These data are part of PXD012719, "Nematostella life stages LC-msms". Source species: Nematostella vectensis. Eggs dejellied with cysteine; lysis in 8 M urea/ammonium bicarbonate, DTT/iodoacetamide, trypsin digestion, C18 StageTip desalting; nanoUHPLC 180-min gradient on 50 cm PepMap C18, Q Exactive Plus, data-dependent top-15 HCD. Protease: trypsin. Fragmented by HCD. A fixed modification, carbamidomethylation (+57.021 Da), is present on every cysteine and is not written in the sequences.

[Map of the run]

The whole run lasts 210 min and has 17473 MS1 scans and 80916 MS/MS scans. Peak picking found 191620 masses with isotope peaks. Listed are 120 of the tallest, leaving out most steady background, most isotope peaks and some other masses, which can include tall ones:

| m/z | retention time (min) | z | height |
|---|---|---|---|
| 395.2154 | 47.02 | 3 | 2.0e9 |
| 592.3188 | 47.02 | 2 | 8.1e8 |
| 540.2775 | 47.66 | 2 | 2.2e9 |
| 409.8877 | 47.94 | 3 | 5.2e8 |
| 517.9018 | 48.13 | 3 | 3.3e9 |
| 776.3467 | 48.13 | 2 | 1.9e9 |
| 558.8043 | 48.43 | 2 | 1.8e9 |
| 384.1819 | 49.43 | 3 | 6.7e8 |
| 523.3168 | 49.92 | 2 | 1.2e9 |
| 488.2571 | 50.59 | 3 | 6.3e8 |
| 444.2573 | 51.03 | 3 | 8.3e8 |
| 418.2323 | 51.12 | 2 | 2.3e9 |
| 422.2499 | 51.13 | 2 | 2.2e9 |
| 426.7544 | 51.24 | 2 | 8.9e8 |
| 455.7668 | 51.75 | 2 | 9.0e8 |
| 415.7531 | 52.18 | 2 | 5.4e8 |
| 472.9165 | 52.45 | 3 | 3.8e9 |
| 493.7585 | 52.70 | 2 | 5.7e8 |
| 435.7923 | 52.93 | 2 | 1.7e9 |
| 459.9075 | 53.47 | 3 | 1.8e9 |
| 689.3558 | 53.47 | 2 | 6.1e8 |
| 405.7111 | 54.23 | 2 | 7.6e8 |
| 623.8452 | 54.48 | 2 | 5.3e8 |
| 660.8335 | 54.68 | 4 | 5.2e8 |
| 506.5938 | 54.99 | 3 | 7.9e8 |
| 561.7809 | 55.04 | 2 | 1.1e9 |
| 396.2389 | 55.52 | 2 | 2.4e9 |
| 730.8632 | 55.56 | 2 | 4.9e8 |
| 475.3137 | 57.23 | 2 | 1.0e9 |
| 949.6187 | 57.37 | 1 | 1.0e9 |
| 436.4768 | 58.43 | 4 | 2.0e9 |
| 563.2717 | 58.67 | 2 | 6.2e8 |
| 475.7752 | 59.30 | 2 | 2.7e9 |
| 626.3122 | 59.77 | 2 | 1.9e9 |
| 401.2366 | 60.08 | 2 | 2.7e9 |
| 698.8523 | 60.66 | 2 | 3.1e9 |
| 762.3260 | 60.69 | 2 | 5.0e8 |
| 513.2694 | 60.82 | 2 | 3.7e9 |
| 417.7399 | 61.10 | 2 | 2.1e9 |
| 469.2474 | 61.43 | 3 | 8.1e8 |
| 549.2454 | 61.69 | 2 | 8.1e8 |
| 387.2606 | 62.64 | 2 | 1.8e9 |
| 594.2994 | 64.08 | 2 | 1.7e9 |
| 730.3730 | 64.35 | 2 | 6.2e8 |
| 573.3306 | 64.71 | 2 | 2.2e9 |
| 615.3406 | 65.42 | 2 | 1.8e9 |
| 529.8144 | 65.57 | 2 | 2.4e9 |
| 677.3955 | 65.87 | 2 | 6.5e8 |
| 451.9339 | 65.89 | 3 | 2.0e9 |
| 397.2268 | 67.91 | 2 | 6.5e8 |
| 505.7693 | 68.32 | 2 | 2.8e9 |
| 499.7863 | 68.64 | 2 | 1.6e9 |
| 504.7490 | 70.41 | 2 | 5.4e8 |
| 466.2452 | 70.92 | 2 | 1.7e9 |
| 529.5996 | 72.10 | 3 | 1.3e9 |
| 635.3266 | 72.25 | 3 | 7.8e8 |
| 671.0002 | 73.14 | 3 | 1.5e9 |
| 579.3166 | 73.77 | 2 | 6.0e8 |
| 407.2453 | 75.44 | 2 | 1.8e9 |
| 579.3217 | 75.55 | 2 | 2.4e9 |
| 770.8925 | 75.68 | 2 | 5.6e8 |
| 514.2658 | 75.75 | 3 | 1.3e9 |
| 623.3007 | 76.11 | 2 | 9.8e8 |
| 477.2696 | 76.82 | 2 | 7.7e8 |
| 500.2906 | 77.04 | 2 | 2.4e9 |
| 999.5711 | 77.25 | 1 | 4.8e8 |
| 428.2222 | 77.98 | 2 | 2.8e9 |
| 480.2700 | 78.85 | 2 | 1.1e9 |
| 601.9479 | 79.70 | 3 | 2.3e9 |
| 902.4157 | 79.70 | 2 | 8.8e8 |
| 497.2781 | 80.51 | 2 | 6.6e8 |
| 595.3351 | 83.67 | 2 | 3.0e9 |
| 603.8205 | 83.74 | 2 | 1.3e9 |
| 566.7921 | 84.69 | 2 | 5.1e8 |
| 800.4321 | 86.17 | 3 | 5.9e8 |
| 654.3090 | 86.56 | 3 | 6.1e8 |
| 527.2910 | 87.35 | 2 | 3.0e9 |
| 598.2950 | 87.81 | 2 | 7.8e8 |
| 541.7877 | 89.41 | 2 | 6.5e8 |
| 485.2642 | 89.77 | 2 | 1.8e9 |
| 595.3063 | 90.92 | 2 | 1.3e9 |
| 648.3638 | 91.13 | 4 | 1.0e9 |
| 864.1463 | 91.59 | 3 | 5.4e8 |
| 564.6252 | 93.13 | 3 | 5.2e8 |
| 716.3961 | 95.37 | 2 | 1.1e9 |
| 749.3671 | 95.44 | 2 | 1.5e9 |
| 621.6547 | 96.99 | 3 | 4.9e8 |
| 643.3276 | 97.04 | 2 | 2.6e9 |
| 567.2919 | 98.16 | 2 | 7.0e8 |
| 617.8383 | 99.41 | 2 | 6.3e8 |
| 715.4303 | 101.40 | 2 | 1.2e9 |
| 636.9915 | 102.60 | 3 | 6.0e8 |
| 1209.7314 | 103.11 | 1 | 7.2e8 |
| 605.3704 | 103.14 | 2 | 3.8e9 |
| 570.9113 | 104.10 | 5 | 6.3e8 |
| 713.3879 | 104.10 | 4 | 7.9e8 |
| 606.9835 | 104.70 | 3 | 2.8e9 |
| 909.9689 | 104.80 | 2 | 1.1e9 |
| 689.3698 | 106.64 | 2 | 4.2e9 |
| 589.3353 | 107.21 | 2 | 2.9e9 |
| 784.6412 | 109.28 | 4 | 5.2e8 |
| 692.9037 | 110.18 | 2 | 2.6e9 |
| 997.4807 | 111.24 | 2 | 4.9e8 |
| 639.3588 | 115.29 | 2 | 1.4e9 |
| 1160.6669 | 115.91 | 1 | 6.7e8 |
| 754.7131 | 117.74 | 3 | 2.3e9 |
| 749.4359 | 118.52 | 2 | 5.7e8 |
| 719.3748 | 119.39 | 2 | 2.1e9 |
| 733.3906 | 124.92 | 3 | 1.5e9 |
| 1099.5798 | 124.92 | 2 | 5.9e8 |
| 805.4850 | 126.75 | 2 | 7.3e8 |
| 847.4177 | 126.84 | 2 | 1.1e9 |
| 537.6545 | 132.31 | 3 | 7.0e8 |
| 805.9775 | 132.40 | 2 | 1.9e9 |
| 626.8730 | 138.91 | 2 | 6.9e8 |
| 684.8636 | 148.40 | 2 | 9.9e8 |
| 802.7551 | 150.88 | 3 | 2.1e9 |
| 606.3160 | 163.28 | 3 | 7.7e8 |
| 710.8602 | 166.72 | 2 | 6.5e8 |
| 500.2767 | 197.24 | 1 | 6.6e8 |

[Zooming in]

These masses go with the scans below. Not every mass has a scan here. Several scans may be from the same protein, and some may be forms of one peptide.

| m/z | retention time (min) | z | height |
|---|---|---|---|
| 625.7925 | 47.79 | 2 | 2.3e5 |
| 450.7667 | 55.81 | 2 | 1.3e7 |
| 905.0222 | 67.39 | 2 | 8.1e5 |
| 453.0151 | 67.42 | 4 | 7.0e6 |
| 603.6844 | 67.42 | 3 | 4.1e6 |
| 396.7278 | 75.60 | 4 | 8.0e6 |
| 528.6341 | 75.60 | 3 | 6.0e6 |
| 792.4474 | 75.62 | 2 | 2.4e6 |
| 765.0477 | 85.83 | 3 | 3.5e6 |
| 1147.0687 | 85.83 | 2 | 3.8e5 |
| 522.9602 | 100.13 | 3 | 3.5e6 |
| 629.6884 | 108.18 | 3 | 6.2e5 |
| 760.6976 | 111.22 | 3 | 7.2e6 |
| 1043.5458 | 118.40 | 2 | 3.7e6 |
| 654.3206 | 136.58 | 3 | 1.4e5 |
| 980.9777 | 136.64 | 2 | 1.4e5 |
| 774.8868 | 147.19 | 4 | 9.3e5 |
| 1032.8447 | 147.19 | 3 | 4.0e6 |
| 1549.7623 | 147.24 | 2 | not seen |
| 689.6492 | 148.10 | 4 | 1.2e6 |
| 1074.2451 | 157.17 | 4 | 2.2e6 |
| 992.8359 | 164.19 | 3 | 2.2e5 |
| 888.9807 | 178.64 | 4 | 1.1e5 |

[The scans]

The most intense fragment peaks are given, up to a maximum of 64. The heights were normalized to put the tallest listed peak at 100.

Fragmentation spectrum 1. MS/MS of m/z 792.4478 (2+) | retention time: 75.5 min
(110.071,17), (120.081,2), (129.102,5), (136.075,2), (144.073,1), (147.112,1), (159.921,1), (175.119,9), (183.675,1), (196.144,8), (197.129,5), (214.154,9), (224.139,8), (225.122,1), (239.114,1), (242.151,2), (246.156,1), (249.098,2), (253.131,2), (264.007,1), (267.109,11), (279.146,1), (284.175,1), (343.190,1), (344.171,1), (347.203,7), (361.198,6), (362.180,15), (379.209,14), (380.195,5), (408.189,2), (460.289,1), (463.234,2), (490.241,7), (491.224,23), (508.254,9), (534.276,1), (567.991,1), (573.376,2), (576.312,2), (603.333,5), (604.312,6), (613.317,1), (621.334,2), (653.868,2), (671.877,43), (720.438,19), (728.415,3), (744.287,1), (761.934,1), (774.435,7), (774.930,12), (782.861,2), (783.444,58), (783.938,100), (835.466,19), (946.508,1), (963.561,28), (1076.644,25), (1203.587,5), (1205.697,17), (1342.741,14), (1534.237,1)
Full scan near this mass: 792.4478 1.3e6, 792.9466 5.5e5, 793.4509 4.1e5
Explained peaks: {"175.119": "y1", "246.156": "y2", "347.203": "y3", "460.289": "y4", "573.376": "y5", "720.438": "y6", "835.466": "y7", "963.561": "y8", "1076.644": "y9", "1205.697": "y10", "1342.741": "y11", "671.877": "y11++", "728.415": "y12++", "242.151": "b2", "379.209": "b3", "508.254": "b4", "621.334": "b5", "224.139": "b2-H2O", "225.122": "b2-NH3", "361.198": "b3-H2O", "362.180": "b3-NH3", "490.241": "b4-H2O", "491.224": "b4-NH3", "604.312": "b5-NH3", "214.154": "a2", "783.444": "p-H2O++", "783.938": "p-NH3++", "239.114": "internal HE-CO", "249.098": "internal HE-H2O", "267.109": "internal HE", "380.195": "internal IHE", "110.071": "imm. H", "120.081": "imm. F"}
Ranked matches:
1. QIHEIKDFLITAR	99%
From: Large ribosomal subunit protein eL38 (NEMVEDRAFT_v1g226298, A7RKV4)

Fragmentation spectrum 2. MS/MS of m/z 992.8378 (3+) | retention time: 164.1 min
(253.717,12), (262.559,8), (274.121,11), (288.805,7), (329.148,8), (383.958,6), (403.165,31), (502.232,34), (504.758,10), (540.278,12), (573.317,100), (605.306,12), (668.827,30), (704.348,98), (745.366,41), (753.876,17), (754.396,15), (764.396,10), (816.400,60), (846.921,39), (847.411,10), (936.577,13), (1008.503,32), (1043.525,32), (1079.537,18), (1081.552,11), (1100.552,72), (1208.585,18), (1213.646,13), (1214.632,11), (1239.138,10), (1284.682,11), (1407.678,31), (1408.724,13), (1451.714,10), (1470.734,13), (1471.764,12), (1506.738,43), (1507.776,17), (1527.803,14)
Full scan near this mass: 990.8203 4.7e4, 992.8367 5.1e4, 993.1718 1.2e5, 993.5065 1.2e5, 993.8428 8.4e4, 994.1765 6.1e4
Explained peaks: none made
Ranked matches: no peptide assigned

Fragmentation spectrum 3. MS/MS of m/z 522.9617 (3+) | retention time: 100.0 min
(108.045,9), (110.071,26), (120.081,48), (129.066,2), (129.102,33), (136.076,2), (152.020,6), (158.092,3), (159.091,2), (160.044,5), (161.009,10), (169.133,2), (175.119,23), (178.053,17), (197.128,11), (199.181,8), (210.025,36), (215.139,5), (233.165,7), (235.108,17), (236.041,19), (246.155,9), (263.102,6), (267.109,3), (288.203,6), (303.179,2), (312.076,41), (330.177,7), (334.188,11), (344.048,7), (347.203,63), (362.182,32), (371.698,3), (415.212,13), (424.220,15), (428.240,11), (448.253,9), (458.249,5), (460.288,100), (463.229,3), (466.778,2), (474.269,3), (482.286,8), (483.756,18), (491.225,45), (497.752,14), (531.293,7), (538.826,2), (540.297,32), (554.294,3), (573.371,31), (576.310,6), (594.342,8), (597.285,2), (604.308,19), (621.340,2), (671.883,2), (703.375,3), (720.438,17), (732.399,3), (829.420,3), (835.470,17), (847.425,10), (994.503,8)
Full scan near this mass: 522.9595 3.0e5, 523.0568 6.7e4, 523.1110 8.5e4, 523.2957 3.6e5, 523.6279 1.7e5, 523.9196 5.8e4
Against scan 1, the neutral mass is about 17.02 Da lighter. Recurring here: that scan's y1, y2, y3, y4, y5, y6, y7 and y11++. Moved by the same mass: that scan's b3 to 362.182, b4 to 491.225, b5 to 604.308.
Explained peaks: {"175.119": "y1", "246.155": "y2", "347.203": "y3", "460.288": "y4", "573.371": "y5", "720.438": "y6", "835.470": "y7", "482.286": "y8++", "538.826": "y9++", "671.883": "y11++", "448.253": "y11+++", "362.182": "b3", "491.225": "b4", "604.308": "b5", "732.399": "b6", "847.425": "b7", "424.220": "b7++", "994.503": "b8", "497.752": "b8++", "554.294": "b9++", "158.092": "y1-NH3", "330.177": "y3-NH3", "594.342": "y10-H2O++", "829.420": "b7-H2O", "415.212": "b7-H2O++", "197.128": "a2", "334.188": "a3", "463.229": "a4", "576.310": "a5", "215.139": "internal IT", "235.108": "internal DF-CO", "263.102": "internal DF", "267.109": "internal HE", "110.071": "imm. H", "120.081": "imm. F"}
Ranked matches:
1. (pyro)-QIHEIKDFLITAR	99%
From: Large ribosomal subunit protein eL38 (NEMVEDRAFT_v1g226298, A7RKV4)

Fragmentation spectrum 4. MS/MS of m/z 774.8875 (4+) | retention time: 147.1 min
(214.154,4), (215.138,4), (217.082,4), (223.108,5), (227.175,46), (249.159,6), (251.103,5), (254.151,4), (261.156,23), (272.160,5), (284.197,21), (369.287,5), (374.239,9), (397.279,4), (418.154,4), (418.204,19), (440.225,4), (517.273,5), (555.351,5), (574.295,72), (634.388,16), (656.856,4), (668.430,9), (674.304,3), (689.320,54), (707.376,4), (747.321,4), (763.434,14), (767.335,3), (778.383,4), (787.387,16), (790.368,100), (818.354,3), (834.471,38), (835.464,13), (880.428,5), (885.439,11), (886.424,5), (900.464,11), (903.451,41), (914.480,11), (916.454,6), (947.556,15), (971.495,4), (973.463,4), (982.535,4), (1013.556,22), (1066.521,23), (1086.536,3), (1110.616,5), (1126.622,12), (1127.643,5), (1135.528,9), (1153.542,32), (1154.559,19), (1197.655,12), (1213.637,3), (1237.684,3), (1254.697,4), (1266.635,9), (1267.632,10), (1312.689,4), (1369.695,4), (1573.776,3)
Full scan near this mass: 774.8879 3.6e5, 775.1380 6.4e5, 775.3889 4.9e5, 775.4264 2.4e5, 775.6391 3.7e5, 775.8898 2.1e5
Explained peaks: {"418.204": "y3", "517.273": "y4", "574.295": "y5", "689.320": "y6", "790.368": "y7", "903.451": "y8", "1066.521": "y9", "1153.542": "y10", "1266.635": "y11", "227.175": "b2", "914.480": "b8", "1013.556": "b9", "1126.622": "b10", "1197.655": "b11", "1312.689": "b12", "656.856": "b12++", "707.376": "b13++", "1573.776": "b14", "787.387": "b14++", "880.428": "b15++", "885.439": "y8-H2O", "886.424": "y8-NH3", "1135.528": "y10-H2O", "778.383": "b14-H2O++", "215.138": "internal LT", "217.082": "internal DT", "223.108": "internal SY-CO", "251.103": "internal SY", "254.151": "internal ALS-H2O", "272.160": "internal ALS", "284.197": "internal VLA", "418.154": "internal CWA", "1267.632": "y11 13C"}
Ranked matches:
1. LILSDDKEVLADTCWALSYLTDGVNER	99%
From: Importin subunit alpha (NEMVEDRAFT_v1g195115, A7T055)

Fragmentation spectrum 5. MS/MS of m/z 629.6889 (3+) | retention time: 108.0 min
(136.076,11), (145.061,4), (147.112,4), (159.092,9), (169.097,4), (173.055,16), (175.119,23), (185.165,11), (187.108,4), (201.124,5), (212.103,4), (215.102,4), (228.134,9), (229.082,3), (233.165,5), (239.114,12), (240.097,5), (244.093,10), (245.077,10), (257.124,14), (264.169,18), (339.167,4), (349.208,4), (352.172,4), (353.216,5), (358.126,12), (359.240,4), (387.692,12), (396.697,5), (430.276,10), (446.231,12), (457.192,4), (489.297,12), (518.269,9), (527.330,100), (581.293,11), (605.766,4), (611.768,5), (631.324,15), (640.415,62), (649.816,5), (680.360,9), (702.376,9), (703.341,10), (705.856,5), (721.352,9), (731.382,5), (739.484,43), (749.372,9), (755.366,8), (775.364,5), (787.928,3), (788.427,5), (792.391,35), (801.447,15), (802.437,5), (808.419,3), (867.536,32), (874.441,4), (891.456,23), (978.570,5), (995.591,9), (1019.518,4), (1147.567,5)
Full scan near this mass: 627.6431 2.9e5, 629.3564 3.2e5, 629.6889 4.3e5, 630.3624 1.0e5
Explained peaks: {"175.119": "y1", "359.240": "y3", "430.276": "y4", "527.330": "y5", "264.169": "y5++", "640.415": "y6", "739.484": "y7", "867.536": "y8", "995.591": "y9", "212.103": "b2", "721.352": "b7", "792.391": "b8", "891.456": "b9", "1019.518": "b10", "1147.567": "b11", "978.570": "y9-NH3", "703.341": "b7-H2O", "775.364": "b8-NH3", "169.097": "internal PA", "187.108": "internal DV-CO", "201.124": "internal VT", "215.102": "internal DV", "228.134": "internal VQ", "257.124": "internal QQ", "353.216": "internal PAIA", "581.293": "internal PPDVTA"}
Ranked matches:
1. NPPPDVTAVQQVLPAIAR via the M+1 peak	99%
From: Importin subunit alpha (NEMVEDRAFT_v1g195115, A7T055)

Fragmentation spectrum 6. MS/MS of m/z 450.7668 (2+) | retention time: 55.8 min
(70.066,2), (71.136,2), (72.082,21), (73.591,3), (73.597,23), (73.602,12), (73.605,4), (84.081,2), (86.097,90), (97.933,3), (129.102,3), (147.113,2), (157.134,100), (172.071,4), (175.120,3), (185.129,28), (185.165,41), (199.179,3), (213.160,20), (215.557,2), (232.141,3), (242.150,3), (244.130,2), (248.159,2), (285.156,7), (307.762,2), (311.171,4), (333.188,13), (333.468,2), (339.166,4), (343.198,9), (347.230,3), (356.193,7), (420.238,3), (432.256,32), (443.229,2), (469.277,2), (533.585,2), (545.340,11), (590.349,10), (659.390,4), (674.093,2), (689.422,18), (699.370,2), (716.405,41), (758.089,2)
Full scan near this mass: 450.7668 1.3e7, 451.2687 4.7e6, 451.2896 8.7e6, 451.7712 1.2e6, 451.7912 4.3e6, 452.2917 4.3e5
Explained peaks: {"175.120": "y1", "232.141": "y2", "333.188": "y3", "432.256": "y4", "545.340": "y5", "659.390": "y6", "716.405": "y7", "185.129": "b2", "242.150": "b3", "356.193": "b4", "469.277": "b5", "339.166": "b4-NH3", "157.134": "a2", "172.071": "internal GN", "185.165": "internal IV-CO", "213.160": "internal IV", "285.156": "internal IGN", "72.082": "imm. V", "86.097": "imm. L/I"}
Ranked matches:
1. AIGNIVTGR	99%
From: Importin subunit alpha (NEMVEDRAFT_v1g195115, A7T055)

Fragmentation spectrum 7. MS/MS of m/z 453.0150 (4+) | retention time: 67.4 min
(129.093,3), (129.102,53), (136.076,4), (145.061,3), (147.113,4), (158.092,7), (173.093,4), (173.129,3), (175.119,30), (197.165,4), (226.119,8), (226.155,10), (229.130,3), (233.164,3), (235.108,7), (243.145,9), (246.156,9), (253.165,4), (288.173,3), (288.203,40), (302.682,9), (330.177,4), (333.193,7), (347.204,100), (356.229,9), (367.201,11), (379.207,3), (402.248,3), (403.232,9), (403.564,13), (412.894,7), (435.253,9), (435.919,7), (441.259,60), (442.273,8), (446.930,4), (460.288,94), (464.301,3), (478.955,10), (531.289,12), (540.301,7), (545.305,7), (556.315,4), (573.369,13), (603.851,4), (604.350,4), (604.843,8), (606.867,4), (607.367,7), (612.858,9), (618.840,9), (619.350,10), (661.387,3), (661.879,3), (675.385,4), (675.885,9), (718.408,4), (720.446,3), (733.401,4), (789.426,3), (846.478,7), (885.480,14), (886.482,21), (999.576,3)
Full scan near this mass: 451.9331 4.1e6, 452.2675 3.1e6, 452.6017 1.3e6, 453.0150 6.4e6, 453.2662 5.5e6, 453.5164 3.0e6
Relative to scan 1, the neutral mass is about 225.15 Da heavier. The peaks in common include scan 1's y1, y2, y3, y4, y5 and y6. Shifted by that mass: scan 1's b3 to 604.350 (b5 here), b4 to 733.401 (b6 here), b5 to 846.478 (b7 here).
Explained peaks: {"175.119": "y1", "246.156": "y2", "347.204": "y3", "460.288": "y4", "573.369": "y5", "720.446": "y6", "226.155": "b2", "604.350": "b5", "302.682": "b5++", "733.401": "b6", "367.201": "b6++", "846.478": "b7", "545.305": "b9++", "618.840": "b10++", "412.894": "b10+++", "675.385": "b11++", "158.092": "y1-NH3", "229.130": "y2-NH3", "330.177": "y3-NH3", "442.273": "y4-H2O", "173.093": "internal TA", "379.207": "internal QIH"}
Ranked matches:
1. PKQIHEIKDFLITAR	99%
From: Large ribosomal subunit protein eL38 (NEMVEDRAFT_v1g226298, A7RKV4)

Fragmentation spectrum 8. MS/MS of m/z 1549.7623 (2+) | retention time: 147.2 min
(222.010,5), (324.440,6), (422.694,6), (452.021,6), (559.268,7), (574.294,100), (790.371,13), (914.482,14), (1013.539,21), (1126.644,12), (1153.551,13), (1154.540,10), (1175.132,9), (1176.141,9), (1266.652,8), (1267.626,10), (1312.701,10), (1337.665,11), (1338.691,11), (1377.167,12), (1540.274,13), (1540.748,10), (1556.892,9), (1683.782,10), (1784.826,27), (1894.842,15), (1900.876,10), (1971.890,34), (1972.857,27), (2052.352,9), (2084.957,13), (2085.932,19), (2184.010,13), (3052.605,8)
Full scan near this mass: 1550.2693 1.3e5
Explained peaks: {"574.294": "y5", "790.371": "y7", "1153.551": "y10", "1337.665": "y12", "1683.782": "y14", "1784.826": "y15", "914.482": "b8", "1013.539": "b9", "1126.644": "b10", "1312.701": "b12"}
Ranked matches:
1. LILSDDKEVLADTCWALSYLTDGVNER via the M+2 peak	90%
From: Importin subunit alpha (NEMVEDRAFT_v1g195115, A7T055)

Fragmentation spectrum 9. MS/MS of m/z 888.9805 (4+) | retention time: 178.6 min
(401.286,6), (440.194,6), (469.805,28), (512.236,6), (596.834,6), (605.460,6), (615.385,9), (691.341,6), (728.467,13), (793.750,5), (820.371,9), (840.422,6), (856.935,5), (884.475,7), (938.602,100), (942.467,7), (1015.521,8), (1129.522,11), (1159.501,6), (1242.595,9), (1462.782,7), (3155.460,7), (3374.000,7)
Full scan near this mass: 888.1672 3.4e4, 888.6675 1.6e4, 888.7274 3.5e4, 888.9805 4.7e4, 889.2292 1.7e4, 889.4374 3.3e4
Explained peaks: {"401.286": "y3", "615.385": "y5", "728.467": "y6", "938.602": "y8", "469.805": "y8++", "942.467": "b9", "440.194": "b4-H2O"}
Ranked matches:
1. EAAWAISNVTAGTAQQIQAVMDSGLVPLIVDILR via the M+2 peak	60%
From: Importin subunit alpha (NEMVEDRAFT_v1g195115, A7T055), if the peptide is right

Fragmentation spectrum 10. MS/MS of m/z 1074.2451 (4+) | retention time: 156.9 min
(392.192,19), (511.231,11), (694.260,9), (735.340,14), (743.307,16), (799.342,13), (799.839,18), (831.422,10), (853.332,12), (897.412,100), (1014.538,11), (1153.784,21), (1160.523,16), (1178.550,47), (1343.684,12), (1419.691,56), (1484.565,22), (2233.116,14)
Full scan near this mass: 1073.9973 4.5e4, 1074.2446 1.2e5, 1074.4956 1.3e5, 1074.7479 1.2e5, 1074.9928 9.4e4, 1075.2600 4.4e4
Explained peaks: {"897.412": "y9", "1419.691": "y14", "1484.565": "b12"}
Ranked matches:
1. YFSDENIEEENNLVPEVSNTGFQFAPPQSIPATGFNFGS via the M+1 peak	55%
From: Importin subunit alpha (NEMVEDRAFT_v1g195115, A7T055), if the peptide is right

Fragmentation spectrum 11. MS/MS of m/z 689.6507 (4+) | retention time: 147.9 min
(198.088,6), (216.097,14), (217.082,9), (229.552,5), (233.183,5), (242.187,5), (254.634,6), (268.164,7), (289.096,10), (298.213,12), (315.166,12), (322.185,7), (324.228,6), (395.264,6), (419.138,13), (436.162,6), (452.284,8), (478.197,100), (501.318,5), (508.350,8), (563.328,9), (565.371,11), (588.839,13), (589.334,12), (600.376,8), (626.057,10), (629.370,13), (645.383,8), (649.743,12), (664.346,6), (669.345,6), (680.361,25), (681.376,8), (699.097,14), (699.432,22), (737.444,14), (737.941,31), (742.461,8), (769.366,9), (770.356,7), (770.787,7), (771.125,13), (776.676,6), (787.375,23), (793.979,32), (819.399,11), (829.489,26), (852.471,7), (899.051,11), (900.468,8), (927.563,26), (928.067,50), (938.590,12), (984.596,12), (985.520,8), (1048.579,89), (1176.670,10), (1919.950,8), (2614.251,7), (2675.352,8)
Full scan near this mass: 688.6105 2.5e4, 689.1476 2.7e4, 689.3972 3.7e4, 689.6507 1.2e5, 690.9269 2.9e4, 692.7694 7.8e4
Explained peaks: {"563.328": "y4", "1048.579": "y9", "1176.670": "y10", "588.839": "y10++", "645.383": "y11++", "737.444": "y13++", "793.979": "y14++", "899.051": "y16++", "927.563": "y17++", "699.097": "y20+++", "216.097": "b2", "315.166": "b3", "787.375": "b8", "900.468": "b9", "198.088": "b2-H2O", "769.366": "b8-H2O", "770.356": "b8-NH3", "268.164": "internal LGP", "289.096": "internal ACG", "298.213": "internal LLA", "324.228": "internal PLL", "395.264": "internal PLLA", "508.350": "internal PLLAL", "699.432": "y20+++ 13C", "737.941": "y13++ 13C", "928.067": "y17++ 13C"}
Ranked matches:
1. NTVIACGALGPLLALIKPSTSIQFLR via the M+2 peak	90%
From: Importin subunit alpha (NEMVEDRAFT_v1g195115, A7T055)

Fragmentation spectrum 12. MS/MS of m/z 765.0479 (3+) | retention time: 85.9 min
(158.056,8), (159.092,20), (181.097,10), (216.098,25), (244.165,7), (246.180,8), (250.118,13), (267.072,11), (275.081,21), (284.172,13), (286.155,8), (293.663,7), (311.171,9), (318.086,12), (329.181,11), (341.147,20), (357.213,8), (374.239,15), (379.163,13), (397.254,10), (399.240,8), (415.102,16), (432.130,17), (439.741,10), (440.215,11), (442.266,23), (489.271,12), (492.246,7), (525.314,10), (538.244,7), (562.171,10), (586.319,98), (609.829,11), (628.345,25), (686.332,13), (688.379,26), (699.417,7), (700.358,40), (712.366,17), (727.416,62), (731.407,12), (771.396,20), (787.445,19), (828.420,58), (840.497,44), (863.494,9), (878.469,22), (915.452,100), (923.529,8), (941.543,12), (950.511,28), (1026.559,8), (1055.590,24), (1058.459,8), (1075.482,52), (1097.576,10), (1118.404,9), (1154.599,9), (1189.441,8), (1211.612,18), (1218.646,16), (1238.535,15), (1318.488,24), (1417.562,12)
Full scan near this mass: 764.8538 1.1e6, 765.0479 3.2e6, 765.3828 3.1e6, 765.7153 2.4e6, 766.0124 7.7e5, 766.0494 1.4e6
Explained peaks: {"246.180": "y2", "374.239": "y3", "489.271": "y4", "586.319": "y5", "293.663": "y5++", "700.358": "y6", "771.396": "y7", "828.420": "y8", "915.452": "y9", "1075.482": "y10", "538.244": "y10++", "1238.535": "y11", "329.181": "b3", "442.266": "b4", "628.345": "b5", "727.416": "b6", "840.497": "b7", "941.543": "b8", "1055.590": "b9", "1218.646": "b10", "609.829": "b10++", "357.213": "y3-NH3", "1058.459": "y10-NH3", "311.171": "b3-H2O", "923.529": "b8-H2O", "699.417": "a6", "216.098": "internal TN", "286.155": "internal WV", "341.147": "internal PDQ", "379.163": "internal TNY", "399.240": "internal IWV", "440.215": "internal PDQV", "492.246": "internal ITNY", "159.092": "imm. W"}
Ranked matches:
1. KEAIWVITNYCSGANPDQVK	99%
From: Importin subunit alpha (NEMVEDRAFT_v1g195115, A7T055)

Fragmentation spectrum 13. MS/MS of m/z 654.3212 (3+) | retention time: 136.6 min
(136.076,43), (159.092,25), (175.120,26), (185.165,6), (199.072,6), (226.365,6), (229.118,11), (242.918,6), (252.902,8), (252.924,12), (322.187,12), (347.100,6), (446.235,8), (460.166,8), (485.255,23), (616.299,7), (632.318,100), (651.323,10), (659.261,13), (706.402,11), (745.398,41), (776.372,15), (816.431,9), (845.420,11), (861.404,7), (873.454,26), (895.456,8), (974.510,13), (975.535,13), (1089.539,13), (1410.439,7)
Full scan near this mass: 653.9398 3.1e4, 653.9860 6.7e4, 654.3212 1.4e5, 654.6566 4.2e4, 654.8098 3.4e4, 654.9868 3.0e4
Explained peaks: {"175.120": "y1", "322.187": "y2", "485.255": "y3", "632.318": "y4", "745.398": "y5", "816.431": "y6", "873.454": "y7", "974.510": "y8", "1089.539": "y9", "460.166": "b4", "659.261": "b6", "229.118": "internal ID", "136.076": "imm. Y"}
Ranked matches:
1. DDQTQAVIDTGALFYFR via the M+1 peak	99%
From: Importin subunit alpha (NEMVEDRAFT_v1g195115, A7T055)

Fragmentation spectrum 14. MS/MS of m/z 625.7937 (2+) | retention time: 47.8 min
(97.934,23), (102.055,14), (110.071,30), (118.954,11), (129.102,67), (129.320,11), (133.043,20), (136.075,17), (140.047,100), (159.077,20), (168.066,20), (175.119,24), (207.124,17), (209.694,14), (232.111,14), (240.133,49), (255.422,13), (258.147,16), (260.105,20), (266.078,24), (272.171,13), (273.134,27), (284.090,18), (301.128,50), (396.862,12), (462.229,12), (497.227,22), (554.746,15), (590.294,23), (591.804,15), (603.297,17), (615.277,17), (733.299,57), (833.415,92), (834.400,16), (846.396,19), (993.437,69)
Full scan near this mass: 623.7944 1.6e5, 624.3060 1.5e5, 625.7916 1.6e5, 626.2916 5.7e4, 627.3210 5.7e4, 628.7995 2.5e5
Explained peaks: {"175.119": "y1", "462.229": "y4", "590.294": "y5", "833.415": "y8", "993.437": "y9", "497.227": "y9++", "159.077": "b2", "258.147": "b3", "240.133": "b3-H2O", "133.043": "imm. C(cam)"}
Ranked matches:
1. GTVCGSVQATDR	99%
From: UBC core domain-containing protein (NEMVEDRAFT_v1g126045, A7SPH8)

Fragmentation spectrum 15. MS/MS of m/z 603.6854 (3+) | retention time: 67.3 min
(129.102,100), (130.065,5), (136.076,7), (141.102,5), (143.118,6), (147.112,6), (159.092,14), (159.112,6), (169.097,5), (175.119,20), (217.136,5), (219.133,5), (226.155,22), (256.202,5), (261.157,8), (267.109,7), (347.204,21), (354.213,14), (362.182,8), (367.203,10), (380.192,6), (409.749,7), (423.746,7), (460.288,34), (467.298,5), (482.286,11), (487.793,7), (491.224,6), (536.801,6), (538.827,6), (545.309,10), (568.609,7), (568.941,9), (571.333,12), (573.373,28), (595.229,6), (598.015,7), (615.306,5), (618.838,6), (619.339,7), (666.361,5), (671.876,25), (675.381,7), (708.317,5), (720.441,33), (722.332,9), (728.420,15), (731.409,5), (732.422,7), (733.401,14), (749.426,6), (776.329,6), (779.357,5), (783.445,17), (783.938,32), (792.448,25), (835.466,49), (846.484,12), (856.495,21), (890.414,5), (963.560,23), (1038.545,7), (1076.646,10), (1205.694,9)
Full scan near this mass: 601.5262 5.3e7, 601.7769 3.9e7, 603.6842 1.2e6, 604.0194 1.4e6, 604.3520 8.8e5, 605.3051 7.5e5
The same neutral mass as scan 7, in a different charge state and at about the same time. Shared peaks include scan 7's b9++, b10++, b11++, y1, y3, y4, y5 and y6.
Explained peaks: {"175.119": "y1", "347.204": "y3", "460.288": "y4", "573.373": "y5", "720.441": "y6", "835.466": "y7", "963.560": "y8", "482.286": "y8++", "1076.646": "y9", "538.827": "y9++", "1205.694": "y10", "671.876": "y11++", "728.420": "y12++", "792.448": "y13++", "856.495": "y14++", "571.333": "y14+++", "226.155": "b2", "354.213": "b3", "467.298": "b4", "733.401": "b6", "367.203": "b6++", "846.484": "b7", "423.746": "b7++", "487.793": "b8++", "545.309": "b9++", "618.838": "b10++", "675.381": "b11++", "783.445": "y13-H2O++", "783.938": "y13-NH3++", "169.097": "b3-NH3++", "267.109": "internal HE", "362.182": "internal IHE-H2O", "380.192": "internal IHE", "619.339": "b10++ 13C"}
Ranked matches:
1. PKQIHEIKDFLITAR	99%
From: Large ribosomal subunit protein eL38 (NEMVEDRAFT_v1g226298, A7RKV4)

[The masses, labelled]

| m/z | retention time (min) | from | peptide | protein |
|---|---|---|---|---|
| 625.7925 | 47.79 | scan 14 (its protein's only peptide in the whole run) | GTVCGSVQATDR | UBC core domain-containing protein (A7SPH8) (rests on one peptide) |
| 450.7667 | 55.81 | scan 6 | AIGNIVTGR | Importin subunit alpha (A7T055) |
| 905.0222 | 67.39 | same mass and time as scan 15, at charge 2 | PKQIHEIKDFLITAR | Large ribosomal subunit protein eL38 (A7RKV4) |
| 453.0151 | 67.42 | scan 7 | PKQIHEIKDFLITAR | Large ribosomal subunit protein eL38 (A7RKV4) |
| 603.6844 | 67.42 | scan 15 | PKQIHEIKDFLITAR | Large ribosomal subunit protein eL38 (A7RKV4) |
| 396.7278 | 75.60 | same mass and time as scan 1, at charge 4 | QIHEIKDFLITAR | Large ribosomal subunit protein eL38 (A7RKV4) |
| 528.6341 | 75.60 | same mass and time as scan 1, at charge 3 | QIHEIKDFLITAR | Large ribosomal subunit protein eL38 (A7RKV4) |
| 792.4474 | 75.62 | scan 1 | QIHEIKDFLITAR | Large ribosomal subunit protein eL38 (A7RKV4) |
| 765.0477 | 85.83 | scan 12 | KEAIWVITNYCSGANPDQVK | Importin subunit alpha (A7T055) |
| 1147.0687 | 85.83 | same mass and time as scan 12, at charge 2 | KEAIWVITNYCSGANPDQVK | Importin subunit alpha (A7T055) |
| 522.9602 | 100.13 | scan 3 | (pyro)-QIHEIKDFLITAR | Large ribosomal subunit protein eL38 (A7RKV4) |
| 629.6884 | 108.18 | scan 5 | NPPPDVTAVQQVLPAIAR via the M+1 peak | Importin subunit alpha (A7T055) |
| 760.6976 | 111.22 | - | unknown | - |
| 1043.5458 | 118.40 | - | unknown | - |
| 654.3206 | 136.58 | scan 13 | DDQTQAVIDTGALFYFR via the M+1 peak | Importin subunit alpha (A7T055) |
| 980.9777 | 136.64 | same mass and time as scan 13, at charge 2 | DDQTQAVIDTGALFYFR via the M+1 peak | Importin subunit alpha (A7T055) |
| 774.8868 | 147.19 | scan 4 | LILSDDKEVLADTCWALSYLTDGVNER | Importin subunit alpha (A7T055) |
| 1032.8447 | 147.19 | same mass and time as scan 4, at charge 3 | LILSDDKEVLADTCWALSYLTDGVNER | Importin subunit alpha (A7T055) |
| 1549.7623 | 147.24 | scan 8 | LILSDDKEVLADTCWALSYLTDGVNER via the M+2 peak | Importin subunit alpha (A7T055) |
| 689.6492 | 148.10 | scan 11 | NTVIACGALGPLLALIKPSTSIQFLR via the M+2 peak | Importin subunit alpha (A7T055) |
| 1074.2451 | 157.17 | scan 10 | YFSDENIEEENNLVPEVSNTGFQFAPPQSIPATGFNFGS via the M+1 peak (uncertain) | Importin subunit alpha (A7T055), if the peptide is right |
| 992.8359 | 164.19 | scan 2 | unknown | - |
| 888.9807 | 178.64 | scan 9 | EAAWAISNVTAGTAQQIQAVMDSGLVPLIVDILR via the M+2 peak (uncertain) | Importin subunit alpha (A7T055), if the peptide is right |

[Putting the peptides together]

- Scans 1, 3, 7 and 15: 2 peptides of Large ribosomal subunit protein eL38 (NEMVEDRAFT_v1g226298, A7RKV4). These scans cover residues 2-16 of its 70 residues.
- Scans 4, 5, 6, 8, 11, 12 and 13: 6 peptides of Importin subunit alpha (NEMVEDRAFT_v1g195115, A7T055). These scans cover residues 192-217, 231-275, 306-331 and 385-404 of its 524 residues. Scans 9 and 10 may belong here too.